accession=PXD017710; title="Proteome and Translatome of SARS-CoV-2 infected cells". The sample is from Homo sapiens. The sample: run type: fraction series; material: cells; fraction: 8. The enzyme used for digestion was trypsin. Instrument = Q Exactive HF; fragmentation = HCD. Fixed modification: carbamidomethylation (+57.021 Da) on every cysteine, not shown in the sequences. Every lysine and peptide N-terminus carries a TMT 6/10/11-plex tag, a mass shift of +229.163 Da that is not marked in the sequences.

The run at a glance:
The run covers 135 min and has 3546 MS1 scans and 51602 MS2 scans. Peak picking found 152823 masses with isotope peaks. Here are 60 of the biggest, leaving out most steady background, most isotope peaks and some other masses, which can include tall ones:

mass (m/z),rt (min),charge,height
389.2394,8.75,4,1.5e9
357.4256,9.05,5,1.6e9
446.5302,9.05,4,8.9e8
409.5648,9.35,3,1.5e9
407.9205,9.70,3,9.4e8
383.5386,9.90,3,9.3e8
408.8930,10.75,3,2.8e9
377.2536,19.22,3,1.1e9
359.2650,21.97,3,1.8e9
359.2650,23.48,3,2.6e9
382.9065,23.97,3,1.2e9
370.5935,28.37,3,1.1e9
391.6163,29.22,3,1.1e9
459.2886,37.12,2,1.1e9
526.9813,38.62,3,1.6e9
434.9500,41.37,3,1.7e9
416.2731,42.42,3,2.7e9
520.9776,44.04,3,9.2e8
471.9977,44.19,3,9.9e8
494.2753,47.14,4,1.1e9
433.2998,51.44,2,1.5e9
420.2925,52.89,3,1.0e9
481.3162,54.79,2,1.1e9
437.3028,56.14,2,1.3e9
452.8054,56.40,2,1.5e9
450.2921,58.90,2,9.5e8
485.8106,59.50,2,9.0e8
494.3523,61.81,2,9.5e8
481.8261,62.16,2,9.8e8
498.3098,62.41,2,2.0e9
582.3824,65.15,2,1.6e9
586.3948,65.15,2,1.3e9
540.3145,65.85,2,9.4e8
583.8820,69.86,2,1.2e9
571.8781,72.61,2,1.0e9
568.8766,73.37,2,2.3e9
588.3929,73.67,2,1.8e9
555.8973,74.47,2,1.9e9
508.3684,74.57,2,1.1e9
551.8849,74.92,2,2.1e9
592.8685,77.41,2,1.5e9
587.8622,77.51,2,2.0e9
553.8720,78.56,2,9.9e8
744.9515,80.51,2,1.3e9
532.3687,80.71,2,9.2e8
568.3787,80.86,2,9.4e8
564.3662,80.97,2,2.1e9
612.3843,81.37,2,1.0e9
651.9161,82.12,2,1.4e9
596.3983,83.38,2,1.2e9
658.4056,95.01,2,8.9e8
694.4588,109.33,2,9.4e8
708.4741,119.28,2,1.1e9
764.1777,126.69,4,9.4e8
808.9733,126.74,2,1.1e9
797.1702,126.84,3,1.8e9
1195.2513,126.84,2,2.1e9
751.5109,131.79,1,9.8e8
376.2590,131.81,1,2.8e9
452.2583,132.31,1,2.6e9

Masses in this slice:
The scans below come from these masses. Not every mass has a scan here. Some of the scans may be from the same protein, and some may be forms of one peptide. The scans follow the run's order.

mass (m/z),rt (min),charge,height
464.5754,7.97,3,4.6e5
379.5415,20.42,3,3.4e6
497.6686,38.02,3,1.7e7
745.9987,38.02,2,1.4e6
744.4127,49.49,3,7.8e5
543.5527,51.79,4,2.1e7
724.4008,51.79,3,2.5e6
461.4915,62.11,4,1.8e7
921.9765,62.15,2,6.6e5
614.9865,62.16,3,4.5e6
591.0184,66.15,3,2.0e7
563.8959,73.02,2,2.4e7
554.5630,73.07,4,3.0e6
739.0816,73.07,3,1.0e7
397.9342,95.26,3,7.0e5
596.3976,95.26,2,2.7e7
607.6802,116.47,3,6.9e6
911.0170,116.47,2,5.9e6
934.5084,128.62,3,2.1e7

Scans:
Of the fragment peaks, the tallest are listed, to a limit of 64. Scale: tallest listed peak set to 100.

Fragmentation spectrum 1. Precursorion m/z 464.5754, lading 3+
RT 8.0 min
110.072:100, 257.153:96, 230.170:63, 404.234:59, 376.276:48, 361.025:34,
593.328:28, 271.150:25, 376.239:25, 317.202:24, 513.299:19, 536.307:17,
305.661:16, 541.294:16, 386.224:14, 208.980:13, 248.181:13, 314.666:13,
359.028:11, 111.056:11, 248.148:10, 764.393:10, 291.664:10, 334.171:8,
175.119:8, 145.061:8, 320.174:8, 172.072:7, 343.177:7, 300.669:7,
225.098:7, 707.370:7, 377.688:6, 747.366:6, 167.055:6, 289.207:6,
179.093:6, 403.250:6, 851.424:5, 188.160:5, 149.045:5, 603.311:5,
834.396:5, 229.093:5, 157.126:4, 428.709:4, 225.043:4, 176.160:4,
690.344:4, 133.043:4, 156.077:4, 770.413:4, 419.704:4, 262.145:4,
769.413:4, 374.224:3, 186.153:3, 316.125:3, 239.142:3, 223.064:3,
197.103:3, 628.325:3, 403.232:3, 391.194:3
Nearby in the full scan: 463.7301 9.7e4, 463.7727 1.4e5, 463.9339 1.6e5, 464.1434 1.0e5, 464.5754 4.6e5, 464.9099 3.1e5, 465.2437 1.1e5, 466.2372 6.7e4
Peaks accounted for: 376.28 y1 +K | 536.31 y2 +C | 593.33 y3 +G | 707.37 y4 +N | 764.39 y5 +G | 851.42 y6 +S | 317.20 b1 +S | 404.23 b2 +S | 541.29 b3 +H | 271.15 b3^2 | 628.33 b4 +S | 314.67 b4^2 | 343.18 b5^2 +G | 428.71 b7^2 +NG | 690.34 y4-17 | 747.37 y5-17 | 834.40 y6-17 | 386.22 b2-18 | 262.15 b3-18^2 | 305.66 b4-18^2 | 334.17 b5-18^2 | 391.19 b6-18^2 | 419.70 b7-18^2 | 289.21 a1 | 376.24 a2 | 513.30 a3 | 145.06 int. SG | 172.07 int. GN | 197.10 int. SH-28 | 225.10 int. SH | 229.09 int. GNG | 316.13 int. SGNG | 110.07 imm. H | 133.04 imm. C(cam) | 230.17 whole tag
ID: SSHSGNGCK
How sure: 99%
Next best: n/a
Protein: Lathosterol oxidase (SC5D, O75845)

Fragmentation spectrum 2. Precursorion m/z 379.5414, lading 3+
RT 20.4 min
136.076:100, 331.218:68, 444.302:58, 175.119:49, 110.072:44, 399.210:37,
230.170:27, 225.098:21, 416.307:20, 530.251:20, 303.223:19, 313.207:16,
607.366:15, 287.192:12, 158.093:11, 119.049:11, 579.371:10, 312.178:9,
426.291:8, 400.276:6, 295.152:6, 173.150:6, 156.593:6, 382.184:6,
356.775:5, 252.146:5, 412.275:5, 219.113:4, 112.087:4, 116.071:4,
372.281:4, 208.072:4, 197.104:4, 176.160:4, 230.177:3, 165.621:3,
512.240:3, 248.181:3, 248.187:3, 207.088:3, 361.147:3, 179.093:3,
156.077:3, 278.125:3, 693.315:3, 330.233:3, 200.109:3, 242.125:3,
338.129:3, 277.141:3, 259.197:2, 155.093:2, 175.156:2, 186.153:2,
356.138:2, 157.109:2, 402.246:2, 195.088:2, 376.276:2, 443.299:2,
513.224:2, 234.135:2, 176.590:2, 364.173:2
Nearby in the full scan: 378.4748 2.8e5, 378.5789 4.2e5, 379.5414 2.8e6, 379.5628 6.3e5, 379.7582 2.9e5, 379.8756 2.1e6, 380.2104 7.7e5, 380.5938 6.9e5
Peaks accounted for: 175.12 y1 +R | 312.18 y2 +H | 156.59 y2^2 | 399.21 y3 +S | 200.11 y3^2 | 530.25 y4 +M | 693.32 y5 +Y | 331.22 b1 +T | 444.30 b2 +L | 607.37 b3 +Y | 157.11 y1-18 | 158.09 y1-17 | 295.15 y2-17 | 382.18 y3-17 | 512.24 y4-18 | 513.22 y4-17 | 426.29 b2-18 | 303.22 a1 | 416.31 a2 | 579.37 a3 | 197.10 int. SH-28 | 207.09 int. SH-18 | 225.10 int. SH | 338.13 int. MSH-18 | 356.14 int. MSH | 110.07 imm. H | 112.09 imm. R-17 | 136.08 imm. Y | 230.17 whole tag
ID: TLYMSHR
How sure: 99%
Next best: n/a
Protein: Extended synaptotagmin-1 (ESYT1, Q9BSJ8)

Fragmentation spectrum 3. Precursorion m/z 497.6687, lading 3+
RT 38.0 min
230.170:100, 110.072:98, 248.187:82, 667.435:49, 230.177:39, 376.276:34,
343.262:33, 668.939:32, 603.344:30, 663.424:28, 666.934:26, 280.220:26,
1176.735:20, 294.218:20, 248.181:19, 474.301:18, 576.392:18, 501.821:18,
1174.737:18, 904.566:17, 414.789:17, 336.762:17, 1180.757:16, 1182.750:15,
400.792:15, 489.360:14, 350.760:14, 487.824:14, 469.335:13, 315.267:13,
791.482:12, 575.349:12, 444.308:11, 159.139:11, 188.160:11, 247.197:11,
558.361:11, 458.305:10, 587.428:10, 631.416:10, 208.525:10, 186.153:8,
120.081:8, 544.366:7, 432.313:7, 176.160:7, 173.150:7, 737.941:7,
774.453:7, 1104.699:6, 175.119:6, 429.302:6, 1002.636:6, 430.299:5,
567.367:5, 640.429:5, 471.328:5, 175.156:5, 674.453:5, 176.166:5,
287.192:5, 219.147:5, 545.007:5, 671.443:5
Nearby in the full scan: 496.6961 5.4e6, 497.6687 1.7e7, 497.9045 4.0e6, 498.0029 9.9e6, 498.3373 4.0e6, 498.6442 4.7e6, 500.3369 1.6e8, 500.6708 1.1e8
Peaks accounted for: 376.28 y1 +K | 489.36 y2 +L | 576.39 y3 +S | 663.42 y4 +S | 791.48 y5 +Q | 904.57 y6 +L | 587.43 b1 +K | 294.22 b1^2 | 350.76 b2^2 +L | 414.79 b3^2 +Q | 458.31 b4^2 +S | 1002.64 b5 +S | 501.82 b5^2 | 558.36 b6^2 +L | 774.45 y5-17 | 230.17 whole tag
ID: KLQSSLK
How sure: 99%
Next best: n/a
Protein: Transcription factor BTF3 homolog 4 (BTF3L4, Q96K17)

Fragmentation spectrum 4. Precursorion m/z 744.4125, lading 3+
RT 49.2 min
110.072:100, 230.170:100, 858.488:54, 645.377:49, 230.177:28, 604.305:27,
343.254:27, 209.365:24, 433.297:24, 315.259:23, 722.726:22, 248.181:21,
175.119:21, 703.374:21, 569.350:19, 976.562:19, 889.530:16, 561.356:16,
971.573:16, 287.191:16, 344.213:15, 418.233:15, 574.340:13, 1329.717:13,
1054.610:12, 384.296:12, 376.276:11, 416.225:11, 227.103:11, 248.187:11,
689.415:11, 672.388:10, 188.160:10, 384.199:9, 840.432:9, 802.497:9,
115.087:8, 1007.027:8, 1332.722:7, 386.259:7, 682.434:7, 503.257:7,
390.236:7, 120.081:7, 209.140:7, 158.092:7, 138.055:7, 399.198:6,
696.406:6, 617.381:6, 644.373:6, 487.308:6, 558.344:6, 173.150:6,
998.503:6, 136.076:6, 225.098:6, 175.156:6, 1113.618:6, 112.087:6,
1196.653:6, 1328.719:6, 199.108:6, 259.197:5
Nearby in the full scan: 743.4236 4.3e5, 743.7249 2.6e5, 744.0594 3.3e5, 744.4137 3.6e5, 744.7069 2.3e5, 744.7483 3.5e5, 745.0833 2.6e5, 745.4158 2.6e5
Peaks accounted for: 376.28 y1 +K | 433.30 y2 +G | 561.36 y3 +Q | 689.42 y4 +Q | 802.50 y5 +L | 889.53 y6 +S | 976.56 y7 +S | 1113.62 y8 +H | 287.19 b1 +G | 386.26 b2 +V | 487.31 b3 +T | 574.34 b4 +S | 645.38 b5 +A | 858.49 b7 +VN | 971.57 b8 +I | 672.39 y4-17 | 1196.65 y9-64 | 1054.61 b9-64 | 259.20 a1 | 617.38 a5 | 110.07 imm. H | 230.17 whole tag
ID: GVTSAVNIM(+15.99)HSSLQQGK
How sure: 99%
Next best: n/a
Protein: Conserved oligomeric Golgi complex subunit 4 (COG4, Q9H9E3)
Looks chimeric with: IPEINSSDM(+15.99)SAHVTSPSGR (3+), giving 175.12 y1 | 416.23 y4 | 503.26 y5 | 569.35 b3 | 604.31 y6 | 682.43 b4 | 703.37 y7 | 840.43 y8 | 998.50 y10

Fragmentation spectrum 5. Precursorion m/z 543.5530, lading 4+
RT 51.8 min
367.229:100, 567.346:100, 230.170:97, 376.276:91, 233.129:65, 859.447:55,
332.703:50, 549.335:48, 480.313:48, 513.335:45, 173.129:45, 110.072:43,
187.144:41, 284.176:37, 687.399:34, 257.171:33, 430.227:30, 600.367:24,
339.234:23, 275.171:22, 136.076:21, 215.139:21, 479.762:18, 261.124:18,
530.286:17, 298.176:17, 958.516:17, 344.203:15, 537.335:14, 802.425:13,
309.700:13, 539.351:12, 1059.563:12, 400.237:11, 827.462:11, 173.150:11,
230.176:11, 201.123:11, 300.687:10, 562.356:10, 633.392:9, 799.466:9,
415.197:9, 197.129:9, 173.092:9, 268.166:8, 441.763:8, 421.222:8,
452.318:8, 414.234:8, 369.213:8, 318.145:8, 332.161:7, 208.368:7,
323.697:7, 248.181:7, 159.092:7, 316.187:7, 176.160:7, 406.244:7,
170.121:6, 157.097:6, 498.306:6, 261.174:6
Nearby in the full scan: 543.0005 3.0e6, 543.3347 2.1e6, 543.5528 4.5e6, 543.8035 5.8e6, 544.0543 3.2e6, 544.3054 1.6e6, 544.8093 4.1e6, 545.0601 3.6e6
Peaks accounted for: 376.28 y1 +K | 513.34 y2 +H | 257.17 y2^2 | 600.37 y3 +S | 300.69 y3^2 | 687.40 y4 +S | 344.20 y4^2 | 802.43 y5 +D | 859.45 y6 +G | 430.23 y6^2 | 958.52 y7 +V | 479.76 y7^2 | 1059.56 y8 +T | 530.29 y8^2 | 367.23 b1 +H | 480.31 b2 +L | 567.35 b3 +S | 284.18 b3^2 | 332.70 b4^2 +P | 827.46 b5 +Y | 414.23 b5^2 | 421.22 y6-18^2 | 549.34 b3-18 | 275.17 b3-18^2 | 323.70 b4-18^2 | 339.23 a1 | 452.32 a2 | 539.35 a3 | 799.47 a5 | 157.10 int. VG | 173.09 int. AT | 173.13 int. LS-28 | 187.14 int. TL-28 | 197.13 int. TL-18 | 201.12 int. LS | 215.14 int. TL | 233.13 int. PY-28 | 261.12 int. PY | 298.18 int. LSP | 316.19 int. TLT | 332.16 int. PYA | 110.07 imm. H | 136.08 imm. Y | 230.17 whole tag
ID: HLSPYATLTVGDSSHK
How sure: 99%
Next best: n/a
Protein: Extended synaptotagmin-1 (ESYT1, Q9BSJ8)

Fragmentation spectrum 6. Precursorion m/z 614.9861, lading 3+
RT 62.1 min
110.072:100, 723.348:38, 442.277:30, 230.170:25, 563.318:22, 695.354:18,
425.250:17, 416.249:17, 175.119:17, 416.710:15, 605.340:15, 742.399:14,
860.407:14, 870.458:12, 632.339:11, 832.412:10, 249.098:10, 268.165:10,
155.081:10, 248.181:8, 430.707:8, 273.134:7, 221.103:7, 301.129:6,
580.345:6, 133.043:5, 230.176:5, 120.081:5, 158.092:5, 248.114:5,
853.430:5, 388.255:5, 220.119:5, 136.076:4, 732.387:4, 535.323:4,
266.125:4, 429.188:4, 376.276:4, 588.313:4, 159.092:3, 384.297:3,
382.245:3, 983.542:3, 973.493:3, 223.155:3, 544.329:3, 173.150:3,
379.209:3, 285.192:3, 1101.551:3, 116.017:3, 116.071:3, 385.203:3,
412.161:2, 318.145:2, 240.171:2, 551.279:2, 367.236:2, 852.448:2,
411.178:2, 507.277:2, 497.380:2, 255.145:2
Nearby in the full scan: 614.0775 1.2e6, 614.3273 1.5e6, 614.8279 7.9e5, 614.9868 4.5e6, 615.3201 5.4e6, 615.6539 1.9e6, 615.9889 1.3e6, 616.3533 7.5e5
Peaks accounted for: 175.12 y1 +R | 442.28 y4 +PGI | 605.34 y5 +Y | 742.40 y6 +H | 870.46 y7 +Q | 983.54 y8 +I | 416.25 b1 +W | 563.32 b2 +F | 723.35 b3 +C | 860.41 b4 +H | 430.71 b4^2 | 973.49 b5 +I | 1101.55 b6 +Q | 551.28 b6^2 | 158.09 y1-17 | 425.25 y4-17 | 588.31 y5-17 | 853.43 y7-17 | 388.26 a1 | 535.32 a2 | 695.35 a3 | 832.41 a4 | 155.08 int. PG | 266.13 int. QH | 268.17 int. PGI | 273.13 int. HY-28 | 301.13 int. HY | 318.15 int. YPG | 379.21 int. HIQ | 411.18 int. CHI | 429.19 int. QHY | 110.07 imm. H | 120.08 imm. F | 133.04 imm. C(cam) | 136.08 imm. Y | 159.09 imm. W | 230.17 whole tag
ID: WFCHIQHYPGIR
How sure: 99%
Next best: n/a
Protein: Eukaryotic translation elongation factor 1 epsilon-1 (EEF1E1, O43324)

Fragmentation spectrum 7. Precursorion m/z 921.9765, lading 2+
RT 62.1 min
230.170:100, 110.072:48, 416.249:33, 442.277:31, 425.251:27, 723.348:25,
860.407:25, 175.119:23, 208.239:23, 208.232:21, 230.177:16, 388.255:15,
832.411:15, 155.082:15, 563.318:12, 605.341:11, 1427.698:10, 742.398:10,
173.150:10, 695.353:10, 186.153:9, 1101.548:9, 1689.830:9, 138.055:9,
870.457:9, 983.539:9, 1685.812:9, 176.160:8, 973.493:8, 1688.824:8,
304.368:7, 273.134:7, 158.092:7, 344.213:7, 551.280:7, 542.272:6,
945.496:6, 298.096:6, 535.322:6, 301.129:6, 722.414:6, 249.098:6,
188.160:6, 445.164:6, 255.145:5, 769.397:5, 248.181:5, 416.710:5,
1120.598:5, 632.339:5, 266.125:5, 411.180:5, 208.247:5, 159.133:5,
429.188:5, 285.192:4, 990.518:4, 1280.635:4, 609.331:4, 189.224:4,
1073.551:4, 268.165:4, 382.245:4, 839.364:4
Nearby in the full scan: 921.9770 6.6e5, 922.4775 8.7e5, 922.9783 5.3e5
The same neutral mass as scan 6, at another charge and at about the same time. The peaks in common include that scan's b6, b6^2, y1, y4, y5, y6, y7 and y8.
Peaks accounted for: 175.12 y1 +R | 442.28 y4 +PGI | 605.34 y5 +Y | 742.40 y6 +H | 870.46 y7 +Q | 983.54 y8 +I | 1120.60 y9 +H | 1280.64 y10 +C | 1427.70 y11 +F | 416.25 b1 +W | 563.32 b2 +F | 723.35 b3 +C | 860.41 b4 +H | 973.49 b5 +I | 1101.55 b6 +Q | 551.28 b6^2 | 158.09 y1-17 | 425.25 y4-17 | 542.27 b6-18^2 | 388.26 a1 | 535.32 a2 | 695.35 a3 | 832.41 a4 | 945.50 a5 | 1073.55 a6 | 155.08 int. PG | 266.13 int. QH | 268.17 int. PGI | 273.13 int. HY-28 | 298.10 int. CH | 301.13 int. HY | 411.18 int. CHI | 429.19 int. QHY | 445.16 int. FCH | 110.07 imm. H | 230.17 whole tag
ID: WFCHIQHYPGIR
How sure: 99%
Next best: n/a
Protein: Eukaryotic translation elongation factor 1 epsilon-1 (EEF1E1, O43324)

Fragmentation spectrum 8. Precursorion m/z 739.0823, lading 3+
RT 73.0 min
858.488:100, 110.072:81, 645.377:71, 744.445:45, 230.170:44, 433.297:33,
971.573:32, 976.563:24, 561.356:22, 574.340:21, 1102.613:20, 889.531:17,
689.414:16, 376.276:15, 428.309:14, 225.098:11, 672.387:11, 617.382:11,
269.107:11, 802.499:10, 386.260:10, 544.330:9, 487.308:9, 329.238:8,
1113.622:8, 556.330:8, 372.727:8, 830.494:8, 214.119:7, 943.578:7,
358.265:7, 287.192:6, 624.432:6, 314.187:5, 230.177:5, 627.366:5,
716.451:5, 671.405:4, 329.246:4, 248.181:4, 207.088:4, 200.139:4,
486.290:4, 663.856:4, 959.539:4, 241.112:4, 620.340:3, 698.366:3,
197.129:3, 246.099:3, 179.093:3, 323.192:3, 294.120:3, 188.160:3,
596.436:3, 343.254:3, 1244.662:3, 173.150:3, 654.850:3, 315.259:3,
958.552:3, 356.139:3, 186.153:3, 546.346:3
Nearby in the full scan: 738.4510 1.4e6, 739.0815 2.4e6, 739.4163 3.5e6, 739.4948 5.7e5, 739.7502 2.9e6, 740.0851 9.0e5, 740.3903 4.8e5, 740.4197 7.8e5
Compared with scan 4, this peptide measures about 15.99 Da lighter. Shared peaks include that scan's y1, y2, y3, y4, y5, y6, y7 and y8.
Peaks accounted for: 376.28 y1 +K | 433.30 y2 +G | 561.36 y3 +Q | 689.41 y4 +Q | 802.50 y5 +L | 889.53 y6 +S | 976.56 y7 +S | 1113.62 y8 +H | 1244.66 y9 +M | 287.19 b1 +G | 386.26 b2 +V | 487.31 b3 +T | 574.34 b4 +S | 645.38 b5 +A | 744.45 b6 +V | 858.49 b7 +N | 971.57 b8 +I | 1102.61 b9 +M | 620.34 b10^2 +H | 663.86 b11^2 +S | 544.33 y3-17 | 671.41 y4-18 | 672.39 y4-17 | 958.55 y7-18 | 959.54 y7-17 | 556.33 b4-18 | 627.37 b5-18 | 654.85 b11-18^2 | 698.37 b12-18^2 | 358.27 a2 | 546.35 a4 | 617.38 a5 | 716.45 a6 | 830.49 a7 | 943.58 a8 | 207.09 int. HS-18 | 214.12 int. VN | 225.10 int. HS | 241.11 int. MH-28 | 269.11 int. MH | 356.14 int. MHS | 110.07 imm. H | 230.17 whole tag
ID: GVTSAVNIMHSSLQQGK
How sure: 99%
Next best: n/a
Protein: Conserved oligomeric Golgi complex subunit 4 (COG4, Q9H9E3)

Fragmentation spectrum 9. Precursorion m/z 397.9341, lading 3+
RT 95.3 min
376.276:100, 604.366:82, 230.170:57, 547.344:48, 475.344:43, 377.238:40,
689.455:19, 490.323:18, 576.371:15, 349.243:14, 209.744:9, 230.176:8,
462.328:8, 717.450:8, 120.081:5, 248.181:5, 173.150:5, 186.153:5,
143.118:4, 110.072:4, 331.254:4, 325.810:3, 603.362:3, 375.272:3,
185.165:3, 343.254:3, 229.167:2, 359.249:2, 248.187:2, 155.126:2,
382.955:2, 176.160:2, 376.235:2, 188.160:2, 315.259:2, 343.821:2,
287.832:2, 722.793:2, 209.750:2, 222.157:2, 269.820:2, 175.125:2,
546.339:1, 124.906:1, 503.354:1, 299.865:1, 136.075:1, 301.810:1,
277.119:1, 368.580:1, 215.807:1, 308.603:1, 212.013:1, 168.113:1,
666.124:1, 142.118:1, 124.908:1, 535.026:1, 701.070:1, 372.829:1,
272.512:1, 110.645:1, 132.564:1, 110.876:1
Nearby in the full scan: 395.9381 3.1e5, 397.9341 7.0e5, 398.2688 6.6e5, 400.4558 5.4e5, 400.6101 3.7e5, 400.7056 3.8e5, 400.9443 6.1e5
Peaks accounted for: 376.28 y1 +K | 475.34 y2 +V | 377.24 b1 +F | 490.32 b2 +L | 547.34 b3 +G | 604.37 b4 +G | 717.45 b5 +L | 359.25 y1-17 | 349.24 a1 | 462.33 a2 | 576.37 a4 | 689.46 a5 | 120.08 imm. F | 230.17 whole tag
ID: FLGGLVK
How sure: 98%
Next best: n/a
Protein: Extended synaptotagmin-1 (ESYT1, Q9BSJ8)

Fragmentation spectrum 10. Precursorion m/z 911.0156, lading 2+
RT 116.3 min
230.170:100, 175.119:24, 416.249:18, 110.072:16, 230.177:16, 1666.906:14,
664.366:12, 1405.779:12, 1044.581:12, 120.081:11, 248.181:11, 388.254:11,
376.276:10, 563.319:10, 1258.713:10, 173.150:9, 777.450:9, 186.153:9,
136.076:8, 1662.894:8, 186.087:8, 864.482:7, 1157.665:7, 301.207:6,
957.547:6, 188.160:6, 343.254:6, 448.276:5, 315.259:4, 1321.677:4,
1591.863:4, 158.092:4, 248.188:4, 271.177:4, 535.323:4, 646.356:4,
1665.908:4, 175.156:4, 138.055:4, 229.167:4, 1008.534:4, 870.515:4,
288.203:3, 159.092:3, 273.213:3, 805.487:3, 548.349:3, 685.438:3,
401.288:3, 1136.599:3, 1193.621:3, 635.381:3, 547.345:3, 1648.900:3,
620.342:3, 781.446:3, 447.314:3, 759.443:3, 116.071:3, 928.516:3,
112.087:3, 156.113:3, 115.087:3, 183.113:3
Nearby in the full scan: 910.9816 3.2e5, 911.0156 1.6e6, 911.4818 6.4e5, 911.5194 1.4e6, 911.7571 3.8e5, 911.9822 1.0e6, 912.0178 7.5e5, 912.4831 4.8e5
Peaks accounted for: 175.12 y1 +R | 288.20 y2 +L | 401.29 y3 +L | 685.44 y6 +GQV | 870.52 y8 +GQ | 957.55 y9 +S | 1044.58 y10 +S | 1157.67 y11 +L | 1258.71 y12 +T | 1405.78 y13 +F | 416.25 b1 +W | 563.32 b2 +F | 664.37 b3 +T | 777.45 b4 +L | 864.48 b5 +S | 1008.53 b7 +SG | 1136.60 b8 +Q | 1193.62 b9 +G | 1321.68 b10 +Q | 158.09 y1-17 | 271.18 y2-17 | 646.36 b3-18 | 759.44 b4-18 | 388.25 a1 | 535.32 a2 | 112.09 imm. R-17 | 120.08 imm. F | 159.09 imm. W | 230.17 whole tag
ID: WFTLSSGQGQVLLR
How sure: 99%
Next best: n/a
Protein: Extended synaptotagmin-1 (ESYT1, Q9BSJ8)

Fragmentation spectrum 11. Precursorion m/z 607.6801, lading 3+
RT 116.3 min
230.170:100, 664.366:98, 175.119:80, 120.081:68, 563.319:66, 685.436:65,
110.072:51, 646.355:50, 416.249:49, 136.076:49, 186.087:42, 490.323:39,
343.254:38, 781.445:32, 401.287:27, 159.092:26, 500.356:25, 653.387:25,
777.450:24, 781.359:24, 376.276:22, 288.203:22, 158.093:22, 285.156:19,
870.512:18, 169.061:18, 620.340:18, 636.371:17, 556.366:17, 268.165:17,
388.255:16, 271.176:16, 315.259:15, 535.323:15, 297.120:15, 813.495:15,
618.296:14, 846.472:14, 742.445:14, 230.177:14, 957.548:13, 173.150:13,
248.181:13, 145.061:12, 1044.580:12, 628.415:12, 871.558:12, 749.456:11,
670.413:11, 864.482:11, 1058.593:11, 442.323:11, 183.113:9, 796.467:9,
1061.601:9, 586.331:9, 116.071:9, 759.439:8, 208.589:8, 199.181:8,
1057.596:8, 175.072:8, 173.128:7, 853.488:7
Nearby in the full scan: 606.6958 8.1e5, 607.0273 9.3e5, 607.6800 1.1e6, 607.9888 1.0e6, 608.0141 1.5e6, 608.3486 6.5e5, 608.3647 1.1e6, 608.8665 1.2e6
Same neutral mass as scan 10, in a different charge state and at about the same time. Recurring here: scan 10's b5, y1, y2, y3, y6, y8, y9 and y10.
Peaks accounted for: 175.12 y1 +R | 288.20 y2 +L | 401.29 y3 +L | 500.36 y4 +V | 628.42 y5 +Q | 685.44 y6 +G | 813.50 y7 +Q | 870.51 y8 +G | 957.55 y9 +S | 1044.58 y10 +S | 416.25 b1 +W | 563.32 b2 +F | 664.37 b3 +T | 777.45 b4 +L | 864.48 b5 +S | 158.09 y1-17 | 271.18 y2-17 | 796.47 y7-17 | 853.49 y8-17 | 646.36 b3-18 | 759.44 b4-18 | 846.47 b5-18 | 388.26 a1 | 535.32 a2 | 636.37 a3 | 749.46 a4 | 145.06 int. SG | 175.07 int. SS | 186.09 int. GQ | 285.16 int. GQV | 120.08 imm. F | 159.09 imm. W | 230.17 whole tag
ID: WFTLSSGQGQVLLR
How sure: 99%
Next best: n/a
Protein: Extended synaptotagmin-1 (ESYT1, Q9BSJ8)

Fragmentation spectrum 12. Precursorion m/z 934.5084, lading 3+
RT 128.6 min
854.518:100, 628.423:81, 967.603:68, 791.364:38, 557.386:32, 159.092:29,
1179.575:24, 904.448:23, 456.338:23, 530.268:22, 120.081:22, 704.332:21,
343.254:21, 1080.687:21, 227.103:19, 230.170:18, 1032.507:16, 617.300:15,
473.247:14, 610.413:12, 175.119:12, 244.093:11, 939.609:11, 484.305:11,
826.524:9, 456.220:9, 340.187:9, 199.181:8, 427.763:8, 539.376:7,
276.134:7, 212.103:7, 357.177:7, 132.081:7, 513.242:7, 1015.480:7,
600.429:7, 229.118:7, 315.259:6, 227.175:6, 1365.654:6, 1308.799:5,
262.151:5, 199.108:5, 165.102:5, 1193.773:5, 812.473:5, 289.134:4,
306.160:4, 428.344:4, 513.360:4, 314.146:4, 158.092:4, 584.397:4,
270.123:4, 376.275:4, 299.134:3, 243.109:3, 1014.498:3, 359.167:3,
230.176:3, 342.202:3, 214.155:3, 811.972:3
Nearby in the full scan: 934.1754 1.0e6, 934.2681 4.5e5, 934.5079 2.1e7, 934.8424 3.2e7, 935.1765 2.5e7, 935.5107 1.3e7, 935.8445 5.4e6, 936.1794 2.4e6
Peaks accounted for: 175.12 y1 +R | 262.15 y2 +S | 473.25 y4 +PN | 530.27 y5 +G | 617.30 y6 +S | 704.33 y7 +S | 791.36 y8 +S | 904.45 y9 +L | 1032.51 y10 +Q | 1179.58 y11 +F | 1365.65 y12 +W | 343.25 b1 +L | 456.34 b2 +L | 557.39 b3 +T | 628.42 b4 +A | 854.52 b6 +PE | 967.60 b7 +L | 1080.69 b8 +I | 1193.77 b9 +L | 1308.80 b10 +D | 158.09 y1-17 | 359.17 y3-17 | 456.22 y4-17 | 513.24 y5-17 | 1014.50 y10-18 | 1015.48 y10-17 | 539.38 b3-18 | 610.41 b4-18 | 315.26 a1 | 428.34 a2 | 600.43 a4 | 826.52 a6 | 939.61 a7 | 199.11 int. PE-28 | 199.18 int. LI-28 | 212.10 int. PN | 227.10 int. PE | 227.18 int. LI | 229.12 int. LD | 244.09 int. DQ | 276.13 int. FQ | 299.13 int. PNS | 340.19 int. PEL | 342.20 int. ILD | 357.18 int. LDQ | 120.08 imm. F | 159.09 imm. W | 230.17 whole tag
ID: LLTAPELILDQWFQLSSSGPNSR
How sure: 99%
Next best: n/a
Protein: Extended synaptotagmin-1 (ESYT1, Q9BSJ8)

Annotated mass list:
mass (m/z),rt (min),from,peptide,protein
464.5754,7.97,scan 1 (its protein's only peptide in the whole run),SSHSGNGCK,SC5D (rests on one peptide)
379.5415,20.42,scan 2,TLYMSHR,ESYT1
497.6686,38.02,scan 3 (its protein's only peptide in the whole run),KLQSSLK,BTF3L4 (rests on one peptide)
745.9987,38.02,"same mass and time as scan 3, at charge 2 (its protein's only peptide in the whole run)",KLQSSLK,BTF3L4 (rests on one peptide)
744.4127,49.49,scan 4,GVTSAVNIM(+15.99)HSSLQQGK,COG4
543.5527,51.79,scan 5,HLSPYATLTVGDSSHK,ESYT1
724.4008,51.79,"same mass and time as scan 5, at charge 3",HLSPYATLTVGDSSHK,ESYT1
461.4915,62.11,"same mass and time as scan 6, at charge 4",WFCHIQHYPGIR,EEF1E1
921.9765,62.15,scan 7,WFCHIQHYPGIR,EEF1E1
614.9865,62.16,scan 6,WFCHIQHYPGIR,EEF1E1
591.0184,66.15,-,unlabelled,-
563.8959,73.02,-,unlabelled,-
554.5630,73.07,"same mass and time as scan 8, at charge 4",GVTSAVNIMHSSLQQGK,COG4
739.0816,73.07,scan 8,GVTSAVNIMHSSLQQGK,COG4
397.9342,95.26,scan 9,FLGGLVK,ESYT1
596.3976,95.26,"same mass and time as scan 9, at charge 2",FLGGLVK,ESYT1
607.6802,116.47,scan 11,WFTLSSGQGQVLLR,ESYT1
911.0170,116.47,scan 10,WFTLSSGQGQVLLR,ESYT1
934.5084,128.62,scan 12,LLTAPELILDQWFQLSSSGPNSR,ESYT1

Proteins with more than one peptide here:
- Scans 2, 5, 9, 10, 11 and 12: 5 peptides of Extended synaptotagmin-1 (ESYT1, Q9BSJ8). These scans cover residues 119-125, 564-586, 665-671, 818-833 and 894-907 of its 1104 residues.